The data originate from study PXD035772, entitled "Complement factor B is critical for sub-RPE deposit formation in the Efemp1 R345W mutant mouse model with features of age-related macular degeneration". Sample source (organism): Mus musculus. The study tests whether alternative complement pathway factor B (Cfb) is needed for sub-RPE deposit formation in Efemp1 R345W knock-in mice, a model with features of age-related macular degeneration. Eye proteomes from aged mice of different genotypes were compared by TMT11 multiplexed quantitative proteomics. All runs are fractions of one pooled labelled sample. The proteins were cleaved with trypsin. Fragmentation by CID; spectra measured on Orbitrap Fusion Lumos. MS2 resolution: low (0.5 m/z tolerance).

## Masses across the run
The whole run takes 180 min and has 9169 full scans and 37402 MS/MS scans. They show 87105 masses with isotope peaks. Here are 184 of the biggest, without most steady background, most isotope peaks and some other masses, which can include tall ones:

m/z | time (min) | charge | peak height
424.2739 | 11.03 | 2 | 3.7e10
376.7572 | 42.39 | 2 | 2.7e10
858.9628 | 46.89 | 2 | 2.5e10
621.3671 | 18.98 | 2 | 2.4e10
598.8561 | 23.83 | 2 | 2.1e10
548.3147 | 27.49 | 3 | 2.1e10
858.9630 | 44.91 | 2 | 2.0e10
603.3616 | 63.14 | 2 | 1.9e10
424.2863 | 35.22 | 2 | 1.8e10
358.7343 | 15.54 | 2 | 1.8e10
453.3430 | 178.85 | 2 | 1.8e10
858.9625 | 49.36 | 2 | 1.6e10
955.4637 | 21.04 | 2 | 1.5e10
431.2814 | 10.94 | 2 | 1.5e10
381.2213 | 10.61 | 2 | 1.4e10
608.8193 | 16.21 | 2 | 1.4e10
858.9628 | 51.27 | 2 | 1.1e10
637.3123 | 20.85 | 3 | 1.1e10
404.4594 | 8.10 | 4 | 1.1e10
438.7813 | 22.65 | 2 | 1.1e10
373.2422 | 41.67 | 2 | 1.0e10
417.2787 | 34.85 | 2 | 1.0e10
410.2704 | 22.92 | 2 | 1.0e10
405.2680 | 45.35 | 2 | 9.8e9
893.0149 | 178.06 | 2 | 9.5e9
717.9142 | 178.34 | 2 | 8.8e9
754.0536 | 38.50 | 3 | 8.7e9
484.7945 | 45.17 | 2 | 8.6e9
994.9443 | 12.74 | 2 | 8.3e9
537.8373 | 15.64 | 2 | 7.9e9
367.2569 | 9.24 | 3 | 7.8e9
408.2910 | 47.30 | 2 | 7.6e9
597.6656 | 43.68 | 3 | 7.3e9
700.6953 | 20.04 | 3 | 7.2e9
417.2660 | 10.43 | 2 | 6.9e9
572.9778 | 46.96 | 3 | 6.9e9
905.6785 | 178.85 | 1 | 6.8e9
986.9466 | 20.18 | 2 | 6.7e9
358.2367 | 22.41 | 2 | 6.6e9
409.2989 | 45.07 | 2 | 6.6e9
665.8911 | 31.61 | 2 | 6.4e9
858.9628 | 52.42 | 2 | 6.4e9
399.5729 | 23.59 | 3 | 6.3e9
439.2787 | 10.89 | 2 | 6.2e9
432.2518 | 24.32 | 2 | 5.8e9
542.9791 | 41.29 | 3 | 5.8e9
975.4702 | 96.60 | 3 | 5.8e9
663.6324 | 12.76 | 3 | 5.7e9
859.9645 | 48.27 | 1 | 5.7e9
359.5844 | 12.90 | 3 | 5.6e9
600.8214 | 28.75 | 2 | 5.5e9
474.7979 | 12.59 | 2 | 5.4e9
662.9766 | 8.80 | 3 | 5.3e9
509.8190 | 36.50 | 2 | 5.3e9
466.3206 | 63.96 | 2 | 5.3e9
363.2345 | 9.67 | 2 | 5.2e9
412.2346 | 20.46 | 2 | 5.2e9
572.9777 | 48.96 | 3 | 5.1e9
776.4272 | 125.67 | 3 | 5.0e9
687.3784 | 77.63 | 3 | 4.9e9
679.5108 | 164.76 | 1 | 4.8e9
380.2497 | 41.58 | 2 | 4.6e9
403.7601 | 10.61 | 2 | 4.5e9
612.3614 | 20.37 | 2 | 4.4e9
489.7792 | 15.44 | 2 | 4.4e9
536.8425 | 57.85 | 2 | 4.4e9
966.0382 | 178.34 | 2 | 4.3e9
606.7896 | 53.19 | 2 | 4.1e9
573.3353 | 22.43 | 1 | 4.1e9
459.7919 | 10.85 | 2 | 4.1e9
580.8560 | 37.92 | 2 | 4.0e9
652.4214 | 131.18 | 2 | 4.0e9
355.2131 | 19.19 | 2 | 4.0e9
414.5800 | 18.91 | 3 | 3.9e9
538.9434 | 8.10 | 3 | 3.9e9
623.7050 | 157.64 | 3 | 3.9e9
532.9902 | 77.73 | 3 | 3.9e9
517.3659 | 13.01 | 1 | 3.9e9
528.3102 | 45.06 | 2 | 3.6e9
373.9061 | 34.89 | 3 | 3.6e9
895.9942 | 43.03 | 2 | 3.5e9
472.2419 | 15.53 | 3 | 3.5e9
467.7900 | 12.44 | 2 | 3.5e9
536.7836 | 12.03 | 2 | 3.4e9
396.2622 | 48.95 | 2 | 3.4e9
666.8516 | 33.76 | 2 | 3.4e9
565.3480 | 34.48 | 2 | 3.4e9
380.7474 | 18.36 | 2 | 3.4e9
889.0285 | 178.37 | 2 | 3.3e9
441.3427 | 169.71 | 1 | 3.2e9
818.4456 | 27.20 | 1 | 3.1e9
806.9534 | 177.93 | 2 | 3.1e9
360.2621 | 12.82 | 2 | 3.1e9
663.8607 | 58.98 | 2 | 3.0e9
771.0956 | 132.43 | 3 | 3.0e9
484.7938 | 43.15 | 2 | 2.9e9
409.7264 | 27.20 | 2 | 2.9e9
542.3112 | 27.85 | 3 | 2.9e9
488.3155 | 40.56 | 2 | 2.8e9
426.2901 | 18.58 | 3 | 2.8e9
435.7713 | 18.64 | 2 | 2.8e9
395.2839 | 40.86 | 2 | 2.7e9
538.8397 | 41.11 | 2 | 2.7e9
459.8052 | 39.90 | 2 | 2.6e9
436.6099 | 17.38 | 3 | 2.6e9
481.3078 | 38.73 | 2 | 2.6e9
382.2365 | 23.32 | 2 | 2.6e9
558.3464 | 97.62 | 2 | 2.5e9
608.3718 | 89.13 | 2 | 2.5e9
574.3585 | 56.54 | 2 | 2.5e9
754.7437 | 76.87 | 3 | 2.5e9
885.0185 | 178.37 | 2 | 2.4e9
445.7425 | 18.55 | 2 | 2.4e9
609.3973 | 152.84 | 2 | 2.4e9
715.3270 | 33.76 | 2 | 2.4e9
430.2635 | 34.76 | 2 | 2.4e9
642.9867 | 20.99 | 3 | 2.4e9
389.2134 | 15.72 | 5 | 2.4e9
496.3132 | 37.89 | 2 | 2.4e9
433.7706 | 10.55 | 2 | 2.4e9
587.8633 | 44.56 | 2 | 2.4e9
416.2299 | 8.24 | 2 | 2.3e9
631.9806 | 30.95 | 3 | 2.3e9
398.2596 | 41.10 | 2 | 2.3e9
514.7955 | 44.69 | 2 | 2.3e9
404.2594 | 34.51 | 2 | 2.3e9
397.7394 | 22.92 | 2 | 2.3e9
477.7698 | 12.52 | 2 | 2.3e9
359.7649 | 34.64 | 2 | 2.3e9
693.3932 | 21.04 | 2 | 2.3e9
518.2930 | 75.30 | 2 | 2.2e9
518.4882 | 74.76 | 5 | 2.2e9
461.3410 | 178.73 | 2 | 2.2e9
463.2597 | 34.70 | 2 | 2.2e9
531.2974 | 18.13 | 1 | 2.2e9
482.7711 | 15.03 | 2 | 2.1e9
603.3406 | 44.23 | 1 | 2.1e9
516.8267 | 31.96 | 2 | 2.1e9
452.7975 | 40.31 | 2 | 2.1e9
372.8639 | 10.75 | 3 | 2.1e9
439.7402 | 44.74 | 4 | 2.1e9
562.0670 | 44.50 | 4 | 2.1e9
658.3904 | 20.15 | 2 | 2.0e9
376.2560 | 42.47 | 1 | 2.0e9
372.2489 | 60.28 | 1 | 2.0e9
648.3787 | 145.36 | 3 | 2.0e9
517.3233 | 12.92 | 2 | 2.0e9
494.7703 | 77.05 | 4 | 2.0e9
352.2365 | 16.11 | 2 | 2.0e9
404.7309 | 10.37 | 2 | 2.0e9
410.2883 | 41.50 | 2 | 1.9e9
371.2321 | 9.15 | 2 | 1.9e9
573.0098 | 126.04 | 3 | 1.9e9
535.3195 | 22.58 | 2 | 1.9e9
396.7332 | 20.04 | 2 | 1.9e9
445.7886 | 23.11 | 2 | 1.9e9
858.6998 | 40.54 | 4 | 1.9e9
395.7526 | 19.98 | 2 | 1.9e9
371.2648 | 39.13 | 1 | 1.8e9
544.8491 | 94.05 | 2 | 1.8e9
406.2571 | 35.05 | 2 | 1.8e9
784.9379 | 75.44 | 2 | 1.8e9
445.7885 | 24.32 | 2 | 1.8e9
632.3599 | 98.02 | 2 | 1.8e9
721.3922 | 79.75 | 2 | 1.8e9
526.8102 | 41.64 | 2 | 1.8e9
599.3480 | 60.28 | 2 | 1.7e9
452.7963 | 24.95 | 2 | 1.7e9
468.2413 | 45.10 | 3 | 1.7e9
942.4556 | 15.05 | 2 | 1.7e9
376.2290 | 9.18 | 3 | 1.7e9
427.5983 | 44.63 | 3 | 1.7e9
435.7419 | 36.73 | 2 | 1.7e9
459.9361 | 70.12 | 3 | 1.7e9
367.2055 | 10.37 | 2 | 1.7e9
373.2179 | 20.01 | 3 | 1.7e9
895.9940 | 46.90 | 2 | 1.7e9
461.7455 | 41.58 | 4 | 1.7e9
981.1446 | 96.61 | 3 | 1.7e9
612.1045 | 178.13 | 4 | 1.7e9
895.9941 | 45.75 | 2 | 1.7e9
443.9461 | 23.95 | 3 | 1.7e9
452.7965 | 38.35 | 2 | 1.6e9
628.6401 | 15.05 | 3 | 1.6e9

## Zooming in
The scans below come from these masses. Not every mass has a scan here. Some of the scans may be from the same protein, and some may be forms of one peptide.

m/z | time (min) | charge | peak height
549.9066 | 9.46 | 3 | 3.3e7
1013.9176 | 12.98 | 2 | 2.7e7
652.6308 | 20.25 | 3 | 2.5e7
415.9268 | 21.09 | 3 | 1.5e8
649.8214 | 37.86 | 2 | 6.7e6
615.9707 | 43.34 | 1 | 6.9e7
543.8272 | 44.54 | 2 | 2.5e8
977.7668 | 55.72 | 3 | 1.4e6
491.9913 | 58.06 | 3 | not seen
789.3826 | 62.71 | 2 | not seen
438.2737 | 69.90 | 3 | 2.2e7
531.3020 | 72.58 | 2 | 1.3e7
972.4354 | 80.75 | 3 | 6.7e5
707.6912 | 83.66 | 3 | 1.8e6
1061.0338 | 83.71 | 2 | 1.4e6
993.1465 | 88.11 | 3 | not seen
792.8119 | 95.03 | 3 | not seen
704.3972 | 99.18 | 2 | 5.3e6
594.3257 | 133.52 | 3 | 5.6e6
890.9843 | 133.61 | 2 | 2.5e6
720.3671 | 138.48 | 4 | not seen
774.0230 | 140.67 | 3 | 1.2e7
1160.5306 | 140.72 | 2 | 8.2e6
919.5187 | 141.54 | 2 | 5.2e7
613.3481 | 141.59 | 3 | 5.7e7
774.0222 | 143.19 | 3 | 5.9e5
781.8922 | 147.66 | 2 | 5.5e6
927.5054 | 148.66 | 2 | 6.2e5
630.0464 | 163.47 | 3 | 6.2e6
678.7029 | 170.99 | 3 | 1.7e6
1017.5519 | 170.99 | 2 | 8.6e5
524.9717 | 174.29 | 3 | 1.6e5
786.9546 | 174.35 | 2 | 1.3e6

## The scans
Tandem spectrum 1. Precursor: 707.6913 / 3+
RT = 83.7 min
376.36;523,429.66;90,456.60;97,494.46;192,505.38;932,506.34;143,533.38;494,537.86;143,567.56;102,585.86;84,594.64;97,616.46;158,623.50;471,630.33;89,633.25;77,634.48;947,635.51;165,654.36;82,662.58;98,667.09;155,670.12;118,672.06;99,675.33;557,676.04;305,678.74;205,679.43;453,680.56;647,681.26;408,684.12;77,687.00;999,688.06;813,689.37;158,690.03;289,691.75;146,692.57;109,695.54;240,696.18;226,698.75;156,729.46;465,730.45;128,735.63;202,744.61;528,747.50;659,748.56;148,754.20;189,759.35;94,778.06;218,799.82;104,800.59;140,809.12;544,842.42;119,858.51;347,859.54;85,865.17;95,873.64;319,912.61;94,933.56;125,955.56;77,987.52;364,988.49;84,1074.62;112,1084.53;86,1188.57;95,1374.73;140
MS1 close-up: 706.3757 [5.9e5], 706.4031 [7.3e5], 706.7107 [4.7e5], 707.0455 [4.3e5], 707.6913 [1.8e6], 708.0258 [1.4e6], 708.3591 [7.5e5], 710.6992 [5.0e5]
Potential peptides:
* [TMT6plex]-DSTPVEESNGELEEK[TMT6plex] 0.99
From: tRNA (adenine(58)-N(1))-methyltransferase non-catalytic subunit TRM6 (Trmt6, Q8CE96)
Assigned peaks:
376.36 y1
505.38 y2
634.48 y3
747.50 y4
933.56 y6
533.38 b3
630.33 b4
729.46 b5
858.51 b6
987.52 b7
494.46 b7^2
1074.62 b8
537.86 b8^2
1188.57 b9
623.50 b10^2
1374.73 b11
744.61 b12^2
809.12 b13^2
873.64 b14^2
616.46 y3-H2O
585.86 b9-H2O^2
735.63 b12-H2O^2
506.34 y2 isotope
635.51 y3 isotope
748.56 y4 isotope
988.49 b7 isotope

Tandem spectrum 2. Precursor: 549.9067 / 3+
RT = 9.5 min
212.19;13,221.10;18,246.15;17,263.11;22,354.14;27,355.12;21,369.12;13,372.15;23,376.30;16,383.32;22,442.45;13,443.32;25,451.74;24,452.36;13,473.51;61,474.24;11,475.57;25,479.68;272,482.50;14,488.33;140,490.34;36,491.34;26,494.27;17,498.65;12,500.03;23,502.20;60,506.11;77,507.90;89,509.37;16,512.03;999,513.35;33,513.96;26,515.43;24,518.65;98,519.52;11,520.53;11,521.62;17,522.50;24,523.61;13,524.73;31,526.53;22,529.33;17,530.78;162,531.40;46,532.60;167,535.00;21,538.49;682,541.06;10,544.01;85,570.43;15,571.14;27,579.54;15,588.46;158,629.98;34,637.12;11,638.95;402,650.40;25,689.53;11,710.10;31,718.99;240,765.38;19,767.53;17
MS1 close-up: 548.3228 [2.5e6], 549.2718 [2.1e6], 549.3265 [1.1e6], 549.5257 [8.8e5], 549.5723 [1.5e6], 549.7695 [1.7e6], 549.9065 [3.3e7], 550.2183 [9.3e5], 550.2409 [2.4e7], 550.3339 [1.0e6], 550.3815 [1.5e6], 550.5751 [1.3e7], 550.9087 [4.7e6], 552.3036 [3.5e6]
Potential peptides:
* NPC[Carbamidomethyl]TDGTHDC[Carbamidomethyl]NK[TMT6plex] 0.99
From: Thrombospondin-1 (Thbs1, P35441)
Assigned peaks:
650.40 y3
530.78 y7^2
638.95 y9^2
718.99 y10^2
512.03 y11^3
500.03 b9^2
588.46 b5 or y8^2
544.01 prec-H2O^3

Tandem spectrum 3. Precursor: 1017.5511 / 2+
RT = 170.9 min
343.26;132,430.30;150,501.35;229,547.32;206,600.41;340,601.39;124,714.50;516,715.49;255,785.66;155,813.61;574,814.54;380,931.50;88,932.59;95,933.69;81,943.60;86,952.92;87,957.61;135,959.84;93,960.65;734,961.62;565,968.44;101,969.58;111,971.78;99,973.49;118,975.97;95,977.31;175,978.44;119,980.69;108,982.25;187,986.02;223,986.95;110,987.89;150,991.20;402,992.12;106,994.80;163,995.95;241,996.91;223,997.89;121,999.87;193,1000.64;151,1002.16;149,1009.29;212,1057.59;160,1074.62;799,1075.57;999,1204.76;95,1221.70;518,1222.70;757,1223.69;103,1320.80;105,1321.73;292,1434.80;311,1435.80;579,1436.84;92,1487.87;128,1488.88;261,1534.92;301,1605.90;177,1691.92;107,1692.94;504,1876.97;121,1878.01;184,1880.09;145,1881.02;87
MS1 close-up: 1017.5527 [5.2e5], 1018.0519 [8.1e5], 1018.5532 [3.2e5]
Potential peptides:
* [TMT6plex]-ISAVNVFPSNTQPFQR 0.99
From: WD repeat and FYVE domain-containing protein 3 (Wdfy3, Q6VNB8)
Assigned peaks:
547.32 y4
1074.62 y9
1221.70 y10
1320.80 y11
1434.80 y12
1691.92 y15
343.26 b1
430.30 b2
501.35 b3
600.41 b4
714.50 b5
813.61 b6
960.65 b7
1487.87 b12
943.60 b7-NH3
785.66 a6
932.59 a7
1057.59 y9-NH3 or b8
601.39 b4 isotope
715.49 b5 isotope
814.54 b6 isotope
961.62 b7 isotope

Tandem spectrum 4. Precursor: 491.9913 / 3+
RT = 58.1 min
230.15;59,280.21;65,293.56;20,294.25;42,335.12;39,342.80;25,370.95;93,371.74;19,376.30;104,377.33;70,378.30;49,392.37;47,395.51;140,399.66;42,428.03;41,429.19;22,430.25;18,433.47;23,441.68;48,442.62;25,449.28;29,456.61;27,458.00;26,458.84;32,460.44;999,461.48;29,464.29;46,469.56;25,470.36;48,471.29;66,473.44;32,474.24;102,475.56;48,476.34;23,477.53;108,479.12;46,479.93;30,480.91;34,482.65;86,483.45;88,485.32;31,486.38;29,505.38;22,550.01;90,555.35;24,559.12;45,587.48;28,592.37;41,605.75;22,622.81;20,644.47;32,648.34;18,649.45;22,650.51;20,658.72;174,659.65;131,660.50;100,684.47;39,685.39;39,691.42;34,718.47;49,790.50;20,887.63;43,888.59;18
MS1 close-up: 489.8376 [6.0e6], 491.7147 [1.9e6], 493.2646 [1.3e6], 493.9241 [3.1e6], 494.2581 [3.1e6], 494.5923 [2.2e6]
Potential peptides:
* [TMT6plex]-K[TMT6plex]PVVTDK[TMT6plex] 0.90
From: Transcription initiation factor TFIID subunit 3 (Taf3, Q5HZG4)
Assigned peaks:
376.30 y1
592.37 y3
691.42 y4
790.50 y5
395.51 y5^2
887.63 y6
587.48 b1
684.47 b2
550.01 b6^2
474.24 y2-NH3
483.45 b5-H2O^2
888.59 y6 isotope

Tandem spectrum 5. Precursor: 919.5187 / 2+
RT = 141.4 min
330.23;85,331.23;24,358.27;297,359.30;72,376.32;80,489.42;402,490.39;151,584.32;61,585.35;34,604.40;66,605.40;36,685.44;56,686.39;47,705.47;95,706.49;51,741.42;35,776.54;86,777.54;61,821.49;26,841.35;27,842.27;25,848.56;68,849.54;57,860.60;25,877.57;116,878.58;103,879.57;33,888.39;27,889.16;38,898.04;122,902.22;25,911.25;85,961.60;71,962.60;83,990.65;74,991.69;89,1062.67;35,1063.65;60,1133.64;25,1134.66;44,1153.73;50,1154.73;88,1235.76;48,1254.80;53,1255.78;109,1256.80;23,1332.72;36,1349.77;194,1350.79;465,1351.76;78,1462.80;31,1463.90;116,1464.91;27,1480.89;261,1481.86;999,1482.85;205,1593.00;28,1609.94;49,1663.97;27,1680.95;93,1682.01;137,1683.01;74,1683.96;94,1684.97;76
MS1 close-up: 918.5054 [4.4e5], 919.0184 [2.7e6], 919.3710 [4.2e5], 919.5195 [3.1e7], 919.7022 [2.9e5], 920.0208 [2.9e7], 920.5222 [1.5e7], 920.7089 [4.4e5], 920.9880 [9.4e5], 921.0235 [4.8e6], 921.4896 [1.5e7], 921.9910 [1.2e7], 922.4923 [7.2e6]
Potential peptides:
* [TMT6plex]-QPETYLTATDLK[TMT6plex] 0.99
From: Interphotoreceptor matrix proteoglycan 1 (Impg1, Q8R1W8)
Assigned peaks:
376.32 y1
489.42 y2
604.40 y3
705.47 y4
776.54 y5
877.57 y6
990.65 y7
1153.73 y8
1254.80 y9
1480.89 y11
358.27 b1
584.32 b3
685.44 b4
848.56 b5
961.60 b6
1062.67 b7
1133.64 b8
1349.77 b10
1462.80 b11
860.60 y6-NH3
1463.90 y11-NH3
1332.72 b10-NH3
330.23 a1
490.39 y2 isotope
706.49 y4 isotope
1464.91 y11-NH3 isotope

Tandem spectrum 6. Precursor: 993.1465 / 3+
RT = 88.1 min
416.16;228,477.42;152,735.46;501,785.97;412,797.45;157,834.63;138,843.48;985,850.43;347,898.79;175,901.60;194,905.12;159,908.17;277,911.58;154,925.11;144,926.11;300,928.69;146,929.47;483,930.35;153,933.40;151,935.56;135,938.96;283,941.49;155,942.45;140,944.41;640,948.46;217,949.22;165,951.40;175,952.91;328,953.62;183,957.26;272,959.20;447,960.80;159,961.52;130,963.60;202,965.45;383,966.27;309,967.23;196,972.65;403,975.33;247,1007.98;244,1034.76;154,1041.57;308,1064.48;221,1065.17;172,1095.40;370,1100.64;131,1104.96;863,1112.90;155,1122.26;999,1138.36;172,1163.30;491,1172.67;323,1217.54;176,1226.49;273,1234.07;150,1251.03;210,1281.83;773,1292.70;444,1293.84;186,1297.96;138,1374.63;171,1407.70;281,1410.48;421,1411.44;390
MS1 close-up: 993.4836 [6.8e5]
Potential peptides:
* [TMT6plex]-AN[Deamidated]GNARPETVTNDDEEALDEETK[TMT6plex] 0.80
* something unlisted 0.20
From: RNA-binding protein 25 (Rbm25, B2RY56), if the peptide is right
Assigned peaks:
477.42 y2
735.46 y4
850.43 y5
963.60 y6
1292.70 y9
1407.70 y10
1281.83 y21^2
416.16 b2
911.58 b7
785.97 b13^2
843.48 b14^2
908.17 b15^2
972.65 b16^2
1007.98 b17^2
1064.48 b18^2
1122.26 b19^2
1251.03 b21^2
797.45 b6-NH3
834.63 b14-H2O^2
1293.84 y9 isotope

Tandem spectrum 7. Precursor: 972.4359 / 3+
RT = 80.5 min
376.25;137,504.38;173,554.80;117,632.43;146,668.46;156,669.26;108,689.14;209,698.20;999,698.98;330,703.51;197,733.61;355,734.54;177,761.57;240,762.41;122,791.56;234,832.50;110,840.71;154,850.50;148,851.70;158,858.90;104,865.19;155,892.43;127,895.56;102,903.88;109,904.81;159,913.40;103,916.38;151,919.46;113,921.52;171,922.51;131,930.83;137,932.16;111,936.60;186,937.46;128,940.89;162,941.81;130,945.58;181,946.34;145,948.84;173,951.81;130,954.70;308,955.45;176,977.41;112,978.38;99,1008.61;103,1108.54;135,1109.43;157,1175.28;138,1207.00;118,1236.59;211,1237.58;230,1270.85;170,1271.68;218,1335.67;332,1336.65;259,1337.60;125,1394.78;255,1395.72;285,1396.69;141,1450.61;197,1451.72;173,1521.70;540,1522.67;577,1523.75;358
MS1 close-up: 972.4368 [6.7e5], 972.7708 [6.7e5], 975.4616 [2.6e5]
Potential peptides:
* [TMT6plex]-DDGEDSEMQVDAPSDSSAM[Oxidation]AQQK[TMT6plex] 0.99
From: Cleavage and polyadenylation specificity factor subunit 2 (Cpsf2, O35218)
Assigned peaks:
376.25 y1
504.38 y2
632.43 y3
703.51 y4
850.50 y5
921.52 y6
1008.61 y7
1394.78 y11
698.20 y11^2
733.61 y12^2
840.71 y14^2
904.81 y15^2
977.41 b7
1108.54 b8
1236.59 b9
1335.67 b10
1450.61 b11
1521.70 b12
761.57 b12^2
954.70 b16^2
1270.85 b22^2
832.50 y5-H2O
895.56 y15-H2O^2
945.58 b16-H2O^2
1336.65 b10 isotope
1451.72 b11 isotope
1522.67 b12 isotope

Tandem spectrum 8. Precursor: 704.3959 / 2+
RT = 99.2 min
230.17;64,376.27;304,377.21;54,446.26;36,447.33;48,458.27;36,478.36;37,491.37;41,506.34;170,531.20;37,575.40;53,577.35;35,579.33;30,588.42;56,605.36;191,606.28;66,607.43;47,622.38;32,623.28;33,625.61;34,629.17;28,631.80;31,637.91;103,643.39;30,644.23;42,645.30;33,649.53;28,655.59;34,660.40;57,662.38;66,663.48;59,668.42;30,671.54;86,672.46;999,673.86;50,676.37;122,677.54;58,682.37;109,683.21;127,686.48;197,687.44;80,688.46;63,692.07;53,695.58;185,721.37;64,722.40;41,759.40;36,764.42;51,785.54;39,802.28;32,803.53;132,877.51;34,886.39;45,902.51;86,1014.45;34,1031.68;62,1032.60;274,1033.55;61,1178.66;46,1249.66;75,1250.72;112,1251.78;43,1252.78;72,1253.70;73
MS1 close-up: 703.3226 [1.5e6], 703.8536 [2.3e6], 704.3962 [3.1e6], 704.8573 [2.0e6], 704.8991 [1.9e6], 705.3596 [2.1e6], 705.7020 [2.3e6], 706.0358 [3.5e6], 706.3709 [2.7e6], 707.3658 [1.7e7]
Potential peptides:
* [TMT6plex]-FEVTPNDK[TMT6plex] 0.99
From: Diacylglycerol kinase beta (Dgkb, Q6NS52)
Assigned peaks:
376.27 y1
491.37 y2
902.51 y6
1031.68 y7
506.34 b2
1032.60 b7
478.36 a2
577.35 a3
605.36 y3 or b3
803.53 y5 or b5
695.58 prec-H2O^2
1033.55 b7 isotope

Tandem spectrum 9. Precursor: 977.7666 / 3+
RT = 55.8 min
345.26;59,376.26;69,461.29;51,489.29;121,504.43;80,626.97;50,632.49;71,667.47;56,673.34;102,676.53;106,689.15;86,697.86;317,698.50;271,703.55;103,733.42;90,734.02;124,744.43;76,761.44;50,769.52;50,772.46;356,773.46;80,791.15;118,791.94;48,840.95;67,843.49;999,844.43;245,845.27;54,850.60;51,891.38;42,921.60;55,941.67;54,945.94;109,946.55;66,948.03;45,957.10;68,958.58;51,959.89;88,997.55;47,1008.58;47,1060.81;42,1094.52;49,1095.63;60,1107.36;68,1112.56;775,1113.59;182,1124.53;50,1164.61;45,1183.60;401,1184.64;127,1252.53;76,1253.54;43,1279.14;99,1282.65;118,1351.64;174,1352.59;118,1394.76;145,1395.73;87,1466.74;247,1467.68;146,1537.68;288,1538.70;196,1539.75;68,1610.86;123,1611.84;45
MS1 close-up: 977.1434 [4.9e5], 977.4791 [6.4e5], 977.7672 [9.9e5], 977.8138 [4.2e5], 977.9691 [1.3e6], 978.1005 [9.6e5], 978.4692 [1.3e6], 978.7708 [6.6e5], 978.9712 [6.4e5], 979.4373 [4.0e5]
Relative to scan 7, this peptide measures about 15.99 Da heavier. Shared peaks include scan 7's y2, y3, y4, y5, y6, y7, y11 and y11^2. Moved by the same mass: that scan's b8 to 1124.53, b9 to 1252.53, b10 to 1351.64, b11 to 1466.74, b12 to 1537.68.
Potential peptides:
* [TMT6plex]-DDGEDSEM[Oxidation]QVDAPSDSSAM[Oxidation]AQQK[TMT6plex] 0.99
From: Cleavage and polyadenylation specificity factor subunit 2 (Cpsf2, O35218)
Assigned peaks:
376.26 y1
504.43 y2
632.49 y3
703.55 y4
850.60 y5
921.60 y6
461.29 y6^2
1008.58 y7
1095.63 y8
1394.76 y11
697.86 y11^2
791.15 y13^2
345.26 b1
761.44 b5
1124.53 b8
1252.53 b9
1351.64 b10
676.53 b10^2
1466.74 b11
1537.68 b12
769.52 b12^2
689.15 y11-H2O^2
489.29 a3
733.42 y12^2 or a5
1253.54 b9 isotope
1352.59 b10 isotope
1395.73 y11 isotope
1467.68 b11 isotope
1538.70 b12 isotope

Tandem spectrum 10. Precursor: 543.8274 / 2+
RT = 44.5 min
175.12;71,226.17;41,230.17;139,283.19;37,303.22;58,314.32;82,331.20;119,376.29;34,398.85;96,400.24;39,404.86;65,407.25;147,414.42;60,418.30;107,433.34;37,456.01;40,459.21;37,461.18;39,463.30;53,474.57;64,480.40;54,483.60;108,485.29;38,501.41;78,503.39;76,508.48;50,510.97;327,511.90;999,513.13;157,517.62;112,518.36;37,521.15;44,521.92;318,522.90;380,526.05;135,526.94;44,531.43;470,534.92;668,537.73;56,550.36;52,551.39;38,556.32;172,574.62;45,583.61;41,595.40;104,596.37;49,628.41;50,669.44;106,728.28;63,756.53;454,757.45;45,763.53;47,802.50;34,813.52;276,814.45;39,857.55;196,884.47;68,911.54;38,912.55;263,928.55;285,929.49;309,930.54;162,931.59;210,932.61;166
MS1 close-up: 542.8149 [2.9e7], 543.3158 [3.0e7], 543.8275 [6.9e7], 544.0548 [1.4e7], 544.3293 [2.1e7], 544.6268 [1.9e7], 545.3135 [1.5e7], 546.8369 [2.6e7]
Potential peptides:
* [TMT6plex]-TSLPQGVR 0.99
From: Galectin-7 (Lgals7, O54974)
Assigned peaks:
175.12 y1
459.21 y4
230.17 y4^2
556.32 y5
669.44 y6
418.30 b2
531.43 b3
628.41 b4
813.52 b6
912.55 b7
314.32 y3-NH3
400.24 b2-H2O
303.22 a1
503.39 a3
331.20 y3 or b1
756.53 y7 or b5
534.92 prec-H2O^2
814.45 b6 isotope

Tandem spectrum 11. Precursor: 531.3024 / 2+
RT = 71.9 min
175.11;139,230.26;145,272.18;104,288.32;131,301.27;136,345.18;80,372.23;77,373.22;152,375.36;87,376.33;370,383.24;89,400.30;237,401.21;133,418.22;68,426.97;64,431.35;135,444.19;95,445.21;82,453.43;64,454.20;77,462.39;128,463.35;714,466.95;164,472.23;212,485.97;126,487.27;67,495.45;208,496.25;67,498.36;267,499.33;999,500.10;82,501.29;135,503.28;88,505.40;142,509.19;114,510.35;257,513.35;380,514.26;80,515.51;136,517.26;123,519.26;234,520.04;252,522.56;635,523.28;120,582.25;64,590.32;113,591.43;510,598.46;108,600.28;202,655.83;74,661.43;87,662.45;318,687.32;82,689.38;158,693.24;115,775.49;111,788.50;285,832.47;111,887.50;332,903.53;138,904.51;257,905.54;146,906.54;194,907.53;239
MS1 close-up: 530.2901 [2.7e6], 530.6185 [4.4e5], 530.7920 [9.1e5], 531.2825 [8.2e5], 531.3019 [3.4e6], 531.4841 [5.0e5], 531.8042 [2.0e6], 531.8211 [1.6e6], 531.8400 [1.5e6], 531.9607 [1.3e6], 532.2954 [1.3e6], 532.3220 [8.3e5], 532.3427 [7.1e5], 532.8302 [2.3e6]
Potential peptides:
* [TMT6plex]-AC[Carbamidomethyl]EVVVR 0.50
* [TMT6plex]-GLEC[Carbamidomethyl]VVR 0.10
* [TMT6plex]-AAMPSTVR 0.10
* something unlisted 0.30
Assigned peaks (top candidate):
175.11 y1
373.22 y3
472.23 y4
301.27 b1
590.32 b3
689.38 b4
788.50 b5
887.50 b6
454.20 y4-H2O
372.23 y6-H2O^2
522.56 prec-H2O^2

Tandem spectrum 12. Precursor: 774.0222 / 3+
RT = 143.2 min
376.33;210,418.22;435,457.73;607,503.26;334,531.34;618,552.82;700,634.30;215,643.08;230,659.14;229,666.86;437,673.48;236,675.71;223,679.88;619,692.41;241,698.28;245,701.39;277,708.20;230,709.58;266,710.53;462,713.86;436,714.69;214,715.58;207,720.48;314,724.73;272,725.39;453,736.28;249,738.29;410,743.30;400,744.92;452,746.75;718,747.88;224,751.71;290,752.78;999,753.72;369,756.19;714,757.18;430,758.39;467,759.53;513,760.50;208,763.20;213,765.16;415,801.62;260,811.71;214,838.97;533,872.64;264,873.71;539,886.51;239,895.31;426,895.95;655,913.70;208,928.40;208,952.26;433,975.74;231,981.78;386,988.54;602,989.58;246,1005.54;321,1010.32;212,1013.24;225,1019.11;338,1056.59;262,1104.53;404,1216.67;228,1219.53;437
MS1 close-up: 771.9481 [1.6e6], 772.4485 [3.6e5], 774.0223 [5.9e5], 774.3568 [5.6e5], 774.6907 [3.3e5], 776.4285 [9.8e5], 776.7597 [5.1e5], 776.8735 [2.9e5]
Potential peptides:
* [TMT6plex]-N[Deamidated]GEGDAC[Carbamidomethyl]AVDIDGDGILNER 0.75
* something unlisted 0.25
From: Thrombospondin-1 (Thbs1, P35441), if the peptide is right
Assigned peaks:
418.22 y3
701.39 y6
988.54 y9
1216.67 y11
1005.54 b8
1104.53 b9
1219.53 b10
666.86 b11^2
724.73 b12^2
752.78 b13^2
838.97 b15^2
952.26 b17^2
801.62 b14-H2O^2
531.34 y4 or b3
886.51 b16-H2O^2 or y17-H2O^2
895.31 y17^2 or b16^2
989.58 y9 isotope

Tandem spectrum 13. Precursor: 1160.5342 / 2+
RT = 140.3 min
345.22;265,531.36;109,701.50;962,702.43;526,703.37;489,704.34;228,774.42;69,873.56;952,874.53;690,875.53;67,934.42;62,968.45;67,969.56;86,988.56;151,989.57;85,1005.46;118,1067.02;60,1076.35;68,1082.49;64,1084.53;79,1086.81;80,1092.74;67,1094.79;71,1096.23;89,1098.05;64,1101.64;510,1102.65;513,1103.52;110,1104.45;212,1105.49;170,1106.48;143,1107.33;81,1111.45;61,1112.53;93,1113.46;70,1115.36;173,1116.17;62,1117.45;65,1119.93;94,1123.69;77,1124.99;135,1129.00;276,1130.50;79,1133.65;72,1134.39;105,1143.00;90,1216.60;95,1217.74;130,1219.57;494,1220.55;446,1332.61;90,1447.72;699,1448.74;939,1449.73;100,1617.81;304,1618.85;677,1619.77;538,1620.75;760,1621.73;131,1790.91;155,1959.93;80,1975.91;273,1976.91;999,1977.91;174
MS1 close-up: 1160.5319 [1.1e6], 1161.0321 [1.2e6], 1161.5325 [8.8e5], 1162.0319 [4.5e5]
Potential peptides:
* [TMT6plex]-N[Deamidated]GEGDAC[Carbamidomethyl]AVDIDGDGILNER 0.90
From: Thrombospondin-1 (Thbs1, P35441)
Assigned peaks:
701.50 y6
873.56 y8
988.56 y9
1101.64 y10
1216.60 y11
1617.81 y15
1975.91 y19
345.22 b1
774.42 b6
934.42 b7
1005.46 b8
1104.45 b9
1219.57 b10
1332.61 b11
1447.72 b12
1084.53 y10-NH3
531.36 y4 or b3
702.43 y6 isotope
989.57 y9 isotope
1105.49 b9 isotope
1220.55 b10 isotope

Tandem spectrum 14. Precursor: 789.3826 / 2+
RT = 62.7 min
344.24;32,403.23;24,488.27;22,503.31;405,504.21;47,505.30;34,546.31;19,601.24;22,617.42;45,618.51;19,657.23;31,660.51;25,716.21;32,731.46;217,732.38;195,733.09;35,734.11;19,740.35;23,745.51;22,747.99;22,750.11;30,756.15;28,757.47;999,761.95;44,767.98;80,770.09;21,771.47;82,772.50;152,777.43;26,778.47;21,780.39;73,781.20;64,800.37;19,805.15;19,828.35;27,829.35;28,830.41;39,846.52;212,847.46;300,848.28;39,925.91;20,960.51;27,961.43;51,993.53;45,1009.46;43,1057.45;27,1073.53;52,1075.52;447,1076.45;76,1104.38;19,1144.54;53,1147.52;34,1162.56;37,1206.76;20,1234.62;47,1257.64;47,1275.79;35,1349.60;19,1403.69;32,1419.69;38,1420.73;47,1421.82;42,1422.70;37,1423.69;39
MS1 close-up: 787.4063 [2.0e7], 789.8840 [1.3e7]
Potential peptides:
* [TMT6plex]-NSGEDDLDSLQR 0.99
From: Rho GTPase-activating protein 25 (Arhgap25, Q8BYW1)
Assigned peaks:
503.31 y4
731.46 y6
846.52 y7
961.43 y8
1147.52 y10
1234.62 y11
344.24 b1
488.27 b3
617.42 b4
732.38 b5
847.46 b6
960.51 b7
1075.52 b8
1162.56 b9
1403.69 b11
1073.53 y9-NH3
830.41 b6-NH3
1057.45 b8-H2O
1144.54 b9-H2O
1257.64 b10-H2O
403.23 a2
780.39 prec-H2O^2
504.21 y4 isotope
848.28 b6 isotope
1076.45 b8 isotope

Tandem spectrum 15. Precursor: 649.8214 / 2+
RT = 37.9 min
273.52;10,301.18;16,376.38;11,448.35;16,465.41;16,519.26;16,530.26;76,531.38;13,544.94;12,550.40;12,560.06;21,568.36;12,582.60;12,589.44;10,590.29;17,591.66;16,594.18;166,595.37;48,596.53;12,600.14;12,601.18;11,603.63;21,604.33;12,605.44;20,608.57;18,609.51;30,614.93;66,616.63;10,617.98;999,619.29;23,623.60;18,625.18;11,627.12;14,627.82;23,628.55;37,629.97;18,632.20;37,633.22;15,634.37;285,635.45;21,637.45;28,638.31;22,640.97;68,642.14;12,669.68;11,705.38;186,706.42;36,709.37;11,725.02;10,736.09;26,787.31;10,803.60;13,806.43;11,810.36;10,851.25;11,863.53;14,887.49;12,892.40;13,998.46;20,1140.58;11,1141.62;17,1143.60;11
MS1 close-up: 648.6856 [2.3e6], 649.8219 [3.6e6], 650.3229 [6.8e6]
Potential peptides:
* [TMT6plex]-AFAADTGM[Oxidation]NR 0.99
From: WD repeat and FYVE domain-containing protein 3 (Wdfy3, Q6VNB8)
Assigned peaks:
594.18 y5
705.38 b5
640.97 prec-H2O^2
595.37 y5 isotope
706.42 b5 isotope

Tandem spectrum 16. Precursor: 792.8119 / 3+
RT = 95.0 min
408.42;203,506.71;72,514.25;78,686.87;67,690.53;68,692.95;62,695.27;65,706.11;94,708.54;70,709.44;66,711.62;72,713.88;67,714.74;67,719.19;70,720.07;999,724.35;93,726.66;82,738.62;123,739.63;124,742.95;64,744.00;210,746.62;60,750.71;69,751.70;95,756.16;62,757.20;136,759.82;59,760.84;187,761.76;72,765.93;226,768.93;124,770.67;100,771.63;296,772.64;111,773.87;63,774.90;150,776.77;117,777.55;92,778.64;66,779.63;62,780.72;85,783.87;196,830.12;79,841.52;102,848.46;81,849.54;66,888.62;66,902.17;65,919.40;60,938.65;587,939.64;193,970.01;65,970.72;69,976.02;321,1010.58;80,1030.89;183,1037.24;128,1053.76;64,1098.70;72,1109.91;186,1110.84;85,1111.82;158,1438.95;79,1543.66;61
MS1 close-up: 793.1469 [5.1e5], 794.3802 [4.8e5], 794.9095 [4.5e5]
Potential peptides:
* [TMT6plex]-SPTGAQPAAAK[TMT6plex]PPPLSAK[TMT6plex] 0.90
From: Interferon regulatory factor 2-binding protein 2 (Irf2bp2, E9Q1P8)
Assigned peaks:
841.52 y6
938.65 y7
1030.89 y17^2
771.63 b6
1010.58 b9
1438.95 b11
768.93 b12^2
726.66 y5-H2O
772.64 b6 isotope

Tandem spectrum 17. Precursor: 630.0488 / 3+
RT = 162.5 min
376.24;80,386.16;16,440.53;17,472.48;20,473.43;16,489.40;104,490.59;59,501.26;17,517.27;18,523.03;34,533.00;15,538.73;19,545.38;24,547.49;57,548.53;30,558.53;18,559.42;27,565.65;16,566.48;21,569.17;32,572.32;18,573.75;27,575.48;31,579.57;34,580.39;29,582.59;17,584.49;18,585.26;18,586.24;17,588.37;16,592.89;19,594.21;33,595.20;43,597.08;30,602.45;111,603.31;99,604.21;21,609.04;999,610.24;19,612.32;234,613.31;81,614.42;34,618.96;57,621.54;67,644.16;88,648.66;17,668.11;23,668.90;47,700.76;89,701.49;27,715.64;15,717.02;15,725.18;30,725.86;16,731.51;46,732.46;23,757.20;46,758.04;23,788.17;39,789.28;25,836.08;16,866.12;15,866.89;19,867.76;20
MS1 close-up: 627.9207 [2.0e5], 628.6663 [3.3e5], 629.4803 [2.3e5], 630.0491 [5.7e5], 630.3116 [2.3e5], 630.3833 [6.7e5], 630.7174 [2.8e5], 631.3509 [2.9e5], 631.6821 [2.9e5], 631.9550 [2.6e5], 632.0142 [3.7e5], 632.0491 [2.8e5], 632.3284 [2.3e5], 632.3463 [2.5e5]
Potential peptides:
* [TMT6plex]-RM[Oxidation]PALETLEILK[TMT6plex] 0.99
From: Pyruvate dehydrogenase phosphatase regulatory subunit, mitochondrial (Pdpr, Q7TSQ8)
Assigned peaks:
376.24 y1
489.40 y2
602.45 y3
731.51 y4
701.49 b4
644.16 b9^2
700.76 b10^2
612.32 b3-H2O
613.31 b3-H2O isotope
732.46 y4 isotope

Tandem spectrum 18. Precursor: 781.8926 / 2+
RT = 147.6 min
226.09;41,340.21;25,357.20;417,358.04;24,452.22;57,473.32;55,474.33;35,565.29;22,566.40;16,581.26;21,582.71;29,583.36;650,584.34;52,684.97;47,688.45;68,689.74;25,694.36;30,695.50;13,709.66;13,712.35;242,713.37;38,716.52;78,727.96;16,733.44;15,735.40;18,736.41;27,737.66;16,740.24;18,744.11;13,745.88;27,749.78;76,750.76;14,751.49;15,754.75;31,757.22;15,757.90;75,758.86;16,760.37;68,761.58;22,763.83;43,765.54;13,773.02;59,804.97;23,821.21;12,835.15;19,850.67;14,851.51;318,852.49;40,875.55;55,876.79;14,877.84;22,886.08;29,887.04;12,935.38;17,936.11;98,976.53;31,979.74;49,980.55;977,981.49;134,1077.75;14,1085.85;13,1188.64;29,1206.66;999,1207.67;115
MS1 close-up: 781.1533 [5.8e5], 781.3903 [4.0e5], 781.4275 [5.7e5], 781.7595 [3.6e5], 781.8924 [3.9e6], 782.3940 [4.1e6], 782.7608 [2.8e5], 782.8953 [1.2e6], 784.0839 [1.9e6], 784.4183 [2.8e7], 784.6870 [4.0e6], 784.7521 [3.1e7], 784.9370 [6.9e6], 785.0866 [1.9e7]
Potential peptides:
* [TMT6plex]-EDTLYEPEPQI 0.99
From: Inositol polyphosphate 5-phosphatase K (Inpp5k, Q8C5L6)
Assigned peaks:
357.20 y3
583.36 y5
712.35 y6
875.55 y7
474.33 b2
688.45 b4
851.51 b5
980.55 b6
1206.66 b8
340.21 y3-NH3
565.29 y5-H2O
694.36 y6-H2O
1188.64 b8-H2O
773.02 prec-H2O^2
358.04 y3 isotope
584.34 y5 isotope
695.50 y6-H2O isotope
713.37 y6 isotope
852.49 b5 isotope
981.49 b6 isotope
1207.67 b8 isotope

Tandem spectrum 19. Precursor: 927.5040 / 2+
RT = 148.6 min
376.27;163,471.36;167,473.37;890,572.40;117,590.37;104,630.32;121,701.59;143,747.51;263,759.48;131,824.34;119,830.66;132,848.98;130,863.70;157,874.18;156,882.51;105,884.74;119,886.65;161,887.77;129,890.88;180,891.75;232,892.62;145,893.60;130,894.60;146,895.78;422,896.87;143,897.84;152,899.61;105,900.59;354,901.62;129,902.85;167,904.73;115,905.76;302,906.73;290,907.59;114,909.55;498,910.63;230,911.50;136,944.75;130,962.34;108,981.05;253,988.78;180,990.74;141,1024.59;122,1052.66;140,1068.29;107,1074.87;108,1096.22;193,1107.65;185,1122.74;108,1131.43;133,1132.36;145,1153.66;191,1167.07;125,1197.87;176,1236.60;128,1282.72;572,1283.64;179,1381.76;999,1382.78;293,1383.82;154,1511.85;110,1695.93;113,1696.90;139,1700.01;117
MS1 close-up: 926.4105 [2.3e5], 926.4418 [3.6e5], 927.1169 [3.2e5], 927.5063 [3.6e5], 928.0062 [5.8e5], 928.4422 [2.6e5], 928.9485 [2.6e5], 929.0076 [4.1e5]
Potential peptides:
* [TMT6plex]-LQFEYNEEVPK[TMT6plex] 0.99
From: 1-phosphatidylinositol 4,5-bisphosphate phosphodiesterase epsilon-1 (Plce1, Q8K4S1)
Assigned peaks:
376.27 y1
473.37 y2
572.40 y3
701.59 y4
830.66 y5
944.75 y6
1107.65 y7
1236.60 y8
1511.85 y10
471.36 b2
747.51 b4
1024.59 b6
1153.66 b7
1282.72 b8
1381.76 b9
590.37 a3
1283.64 b8 isotope
1382.78 b9 isotope

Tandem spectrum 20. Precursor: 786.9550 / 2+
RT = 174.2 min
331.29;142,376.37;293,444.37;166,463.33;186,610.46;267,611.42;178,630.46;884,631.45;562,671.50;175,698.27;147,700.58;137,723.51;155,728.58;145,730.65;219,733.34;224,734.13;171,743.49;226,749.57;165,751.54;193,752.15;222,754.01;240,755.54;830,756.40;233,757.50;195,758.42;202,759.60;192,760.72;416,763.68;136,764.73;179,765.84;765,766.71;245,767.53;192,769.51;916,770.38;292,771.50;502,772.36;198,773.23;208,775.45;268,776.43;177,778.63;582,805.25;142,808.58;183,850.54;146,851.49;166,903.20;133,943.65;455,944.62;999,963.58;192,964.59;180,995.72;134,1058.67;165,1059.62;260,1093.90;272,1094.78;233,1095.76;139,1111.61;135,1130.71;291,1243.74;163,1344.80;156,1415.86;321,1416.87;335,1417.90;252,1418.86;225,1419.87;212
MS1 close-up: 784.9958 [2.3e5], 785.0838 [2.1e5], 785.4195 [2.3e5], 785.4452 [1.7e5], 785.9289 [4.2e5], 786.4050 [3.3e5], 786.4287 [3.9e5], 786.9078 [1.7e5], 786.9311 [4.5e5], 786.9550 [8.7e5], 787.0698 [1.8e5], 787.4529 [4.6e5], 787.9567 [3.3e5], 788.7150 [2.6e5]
Potential peptides:
* [TMT6plex]-TLADYGIFSK[TMT6plex] 0.99
From: 2'-5'-oligoadenylate synthase-like protein 2 (Oasl2, Q9Z2F2)
Assigned peaks:
376.37 y1
463.33 y2
610.46 y3
723.51 y4
943.65 y6
1058.67 y7
331.29 b1
444.37 b2
630.46 b4
850.54 b6
963.58 b7
1111.61 y8-H2O
775.45 b5-H2O

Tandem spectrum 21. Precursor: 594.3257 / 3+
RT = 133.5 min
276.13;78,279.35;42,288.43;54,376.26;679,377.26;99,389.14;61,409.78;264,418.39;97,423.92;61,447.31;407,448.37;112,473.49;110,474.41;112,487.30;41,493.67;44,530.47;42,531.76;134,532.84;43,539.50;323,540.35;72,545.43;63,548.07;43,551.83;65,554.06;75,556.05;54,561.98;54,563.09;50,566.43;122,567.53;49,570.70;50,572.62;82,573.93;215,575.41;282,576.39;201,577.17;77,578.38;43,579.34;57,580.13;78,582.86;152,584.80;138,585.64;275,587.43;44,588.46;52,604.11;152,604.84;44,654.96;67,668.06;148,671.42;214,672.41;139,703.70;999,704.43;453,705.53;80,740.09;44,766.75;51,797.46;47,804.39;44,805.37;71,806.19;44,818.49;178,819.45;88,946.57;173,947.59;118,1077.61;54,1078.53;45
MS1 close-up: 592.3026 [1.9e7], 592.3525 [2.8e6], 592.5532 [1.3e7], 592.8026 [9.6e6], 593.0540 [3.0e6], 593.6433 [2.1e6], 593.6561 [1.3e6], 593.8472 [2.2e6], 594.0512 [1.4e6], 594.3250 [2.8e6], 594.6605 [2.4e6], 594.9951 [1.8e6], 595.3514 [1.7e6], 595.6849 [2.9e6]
Potential peptides:
* [TMT6plex]-EQLAFQMEQAK[TMT6plex] 0.99
From: Huntingtin-interacting protein 1-related protein (Hip1r, Q9JKY5)
Assigned peaks:
376.26 y1
447.31 y2
575.41 y3
704.43 y4
418.39 y5^2
556.05 y7^2
487.30 b2
671.42 b4
818.49 b5
946.57 b6
1077.61 b7
539.50 b7^2
604.11 b8^2
668.06 b9^2
703.70 b10^2
473.49 y6-H2O^2 or b6^2
377.26 y1 isotope
448.37 y2 isotope
705.53 y4 isotope
819.45 b5 isotope
947.59 b6 isotope
1078.53 b7 isotope

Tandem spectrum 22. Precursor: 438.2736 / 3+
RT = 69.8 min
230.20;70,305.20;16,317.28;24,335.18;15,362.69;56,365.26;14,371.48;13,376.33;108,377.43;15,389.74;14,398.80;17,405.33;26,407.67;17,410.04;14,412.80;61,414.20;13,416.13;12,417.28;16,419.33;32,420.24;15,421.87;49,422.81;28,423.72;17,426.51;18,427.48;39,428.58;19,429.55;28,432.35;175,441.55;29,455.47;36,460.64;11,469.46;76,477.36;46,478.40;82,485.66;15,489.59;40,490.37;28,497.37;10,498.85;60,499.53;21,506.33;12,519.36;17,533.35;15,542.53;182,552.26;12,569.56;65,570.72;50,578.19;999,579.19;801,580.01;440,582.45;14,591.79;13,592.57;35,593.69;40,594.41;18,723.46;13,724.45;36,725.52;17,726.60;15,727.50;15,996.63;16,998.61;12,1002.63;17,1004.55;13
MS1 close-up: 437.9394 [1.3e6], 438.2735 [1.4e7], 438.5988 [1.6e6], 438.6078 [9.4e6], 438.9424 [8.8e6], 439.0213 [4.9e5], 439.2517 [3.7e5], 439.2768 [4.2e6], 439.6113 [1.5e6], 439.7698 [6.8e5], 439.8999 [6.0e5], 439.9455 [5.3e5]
Potential peptides: no reliable match

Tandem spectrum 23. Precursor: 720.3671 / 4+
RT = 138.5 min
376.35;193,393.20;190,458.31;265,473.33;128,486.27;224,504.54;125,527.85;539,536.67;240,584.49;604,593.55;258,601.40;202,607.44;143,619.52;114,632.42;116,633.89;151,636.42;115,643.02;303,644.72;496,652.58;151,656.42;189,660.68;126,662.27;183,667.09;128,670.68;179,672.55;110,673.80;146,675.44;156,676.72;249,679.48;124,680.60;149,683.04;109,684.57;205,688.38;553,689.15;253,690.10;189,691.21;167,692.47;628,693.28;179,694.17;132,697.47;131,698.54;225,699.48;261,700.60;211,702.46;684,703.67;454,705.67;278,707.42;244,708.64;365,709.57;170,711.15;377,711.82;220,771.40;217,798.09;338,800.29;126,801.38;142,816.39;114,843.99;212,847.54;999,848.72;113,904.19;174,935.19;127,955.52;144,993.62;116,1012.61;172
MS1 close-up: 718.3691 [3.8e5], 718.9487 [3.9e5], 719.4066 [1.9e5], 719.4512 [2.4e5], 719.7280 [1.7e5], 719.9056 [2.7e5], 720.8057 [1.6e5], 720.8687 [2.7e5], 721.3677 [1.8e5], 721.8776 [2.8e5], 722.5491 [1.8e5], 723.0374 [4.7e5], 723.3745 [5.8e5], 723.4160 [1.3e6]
Potential peptides:
* [TMT6plex]-FSHLAADTIVN[Deamidated]GAATSHLAPTDPADR 0.95
From: Huntingtin-interacting protein 1-related protein (Hip1r, Q9JKY5)
Assigned peaks:
458.31 y4
771.40 y7
955.52 y9
711.82 y14^2
798.09 y16^2
847.54 y17^2
904.19 y18^2
601.40 b3
486.27 b7^2
593.55 b9^2
643.02 b10^2

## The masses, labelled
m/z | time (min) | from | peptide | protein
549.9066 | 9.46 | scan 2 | NPC[Carbamidomethyl]TDGTHDC[Carbamidomethyl]NK[TMT6plex] | Thbs1
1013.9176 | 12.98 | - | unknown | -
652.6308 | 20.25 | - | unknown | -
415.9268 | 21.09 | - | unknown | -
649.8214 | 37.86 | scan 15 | [TMT6plex]-AFAADTGM[Oxidation]NR | Wdfy3
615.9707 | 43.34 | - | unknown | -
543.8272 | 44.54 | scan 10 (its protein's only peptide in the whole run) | [TMT6plex]-TSLPQGVR | Lgals7 (rests on one peptide)
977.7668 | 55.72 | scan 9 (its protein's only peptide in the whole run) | [TMT6plex]-DDGEDSEM[Oxidation]QVDAPSDSSAM[Oxidation]AQQK[TMT6plex] | Cpsf2 (rests on one peptide)
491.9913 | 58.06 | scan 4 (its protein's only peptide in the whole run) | [TMT6plex]-K[TMT6plex]PVVTDK[TMT6plex] | Taf3 (rests on one peptide)
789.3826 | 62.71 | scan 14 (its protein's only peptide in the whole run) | [TMT6plex]-NSGEDDLDSLQR | Arhgap25 (rests on one peptide)
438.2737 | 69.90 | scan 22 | unknown | -
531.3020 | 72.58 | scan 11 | [TMT6plex]-AC[Carbamidomethyl]EVVVR (uncertain) | -
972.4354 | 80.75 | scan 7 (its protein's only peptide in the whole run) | [TMT6plex]-DDGEDSEMQVDAPSDSSAM[Oxidation]AQQK[TMT6plex] | Cpsf2 (rests on one peptide)
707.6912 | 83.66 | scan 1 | [TMT6plex]-DSTPVEESNGELEEK[TMT6plex] | Trmt6
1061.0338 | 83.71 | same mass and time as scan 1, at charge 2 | [TMT6plex]-DSTPVEESNGELEEK[TMT6plex] | Trmt6
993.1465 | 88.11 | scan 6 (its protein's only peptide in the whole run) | [TMT6plex]-AN[Deamidated]GNARPETVTNDDEEALDEETK[TMT6plex] (uncertain) | Rbm25, if the peptide is right (rests on one peptide)
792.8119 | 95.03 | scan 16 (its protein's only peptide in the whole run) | [TMT6plex]-SPTGAQPAAAK[TMT6plex]PPPLSAK[TMT6plex] | Irf2bp2 (rests on one peptide)
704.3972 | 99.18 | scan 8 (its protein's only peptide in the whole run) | [TMT6plex]-FEVTPNDK[TMT6plex] | Dgkb (rests on one peptide)
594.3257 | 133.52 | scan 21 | [TMT6plex]-EQLAFQMEQAK[TMT6plex] | Hip1r
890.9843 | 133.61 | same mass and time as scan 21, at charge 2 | [TMT6plex]-EQLAFQMEQAK[TMT6plex] | Hip1r
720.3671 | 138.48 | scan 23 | [TMT6plex]-FSHLAADTIVN[Deamidated]GAATSHLAPTDPADR | Hip1r
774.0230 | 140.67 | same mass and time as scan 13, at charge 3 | [TMT6plex]-N[Deamidated]GEGDAC[Carbamidomethyl]AVDIDGDGILNER | Thbs1
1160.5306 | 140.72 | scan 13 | [TMT6plex]-N[Deamidated]GEGDAC[Carbamidomethyl]AVDIDGDGILNER | Thbs1
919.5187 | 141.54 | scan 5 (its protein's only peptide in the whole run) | [TMT6plex]-QPETYLTATDLK[TMT6plex] | Impg1 (rests on one peptide)
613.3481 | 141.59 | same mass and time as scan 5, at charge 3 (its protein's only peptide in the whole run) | [TMT6plex]-QPETYLTATDLK[TMT6plex] | Impg1 (rests on one peptide)
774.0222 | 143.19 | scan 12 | [TMT6plex]-N[Deamidated]GEGDAC[Carbamidomethyl]AVDIDGDGILNER (uncertain) | Thbs1, if the peptide is right
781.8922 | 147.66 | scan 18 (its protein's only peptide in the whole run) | [TMT6plex]-EDTLYEPEPQI | Inpp5k (rests on one peptide)
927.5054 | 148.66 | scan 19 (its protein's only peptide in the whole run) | [TMT6plex]-LQFEYNEEVPK[TMT6plex] | Plce1 (rests on one peptide)
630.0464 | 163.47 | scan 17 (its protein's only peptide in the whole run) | [TMT6plex]-RM[Oxidation]PALETLEILK[TMT6plex] | Pdpr (rests on one peptide)
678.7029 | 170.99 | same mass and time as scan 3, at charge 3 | [TMT6plex]-ISAVNVFPSNTQPFQR | Wdfy3
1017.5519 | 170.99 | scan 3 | [TMT6plex]-ISAVNVFPSNTQPFQR | Wdfy3
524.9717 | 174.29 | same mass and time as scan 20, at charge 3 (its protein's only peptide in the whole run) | [TMT6plex]-TLADYGIFSK[TMT6plex] | Oasl2 (rests on one peptide)
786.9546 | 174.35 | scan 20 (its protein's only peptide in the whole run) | [TMT6plex]-TLADYGIFSK[TMT6plex] | Oasl2 (rests on one peptide)

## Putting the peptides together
- Scans 2 and 13: 2 peptides of Thrombospondin-1 (Thbs1, P35441). These scans cover residues 648-659 and 791-810 of its 1170 residues. Scan 12 may belong here too.
- Scans 3 and 15: 2 peptides of WD repeat and FYVE domain-containing protein 3 (Wdfy3, Q6VNB8). These scans cover residues 731-746 and 1930-1939 of its 3508 residues.
- Scans 21 and 23: 2 peptides of Huntingtin-interacting protein 1-related protein (Hip1r, Q9JKY5). These scans cover residues 490-500 and 695-720 of its 1068 residues.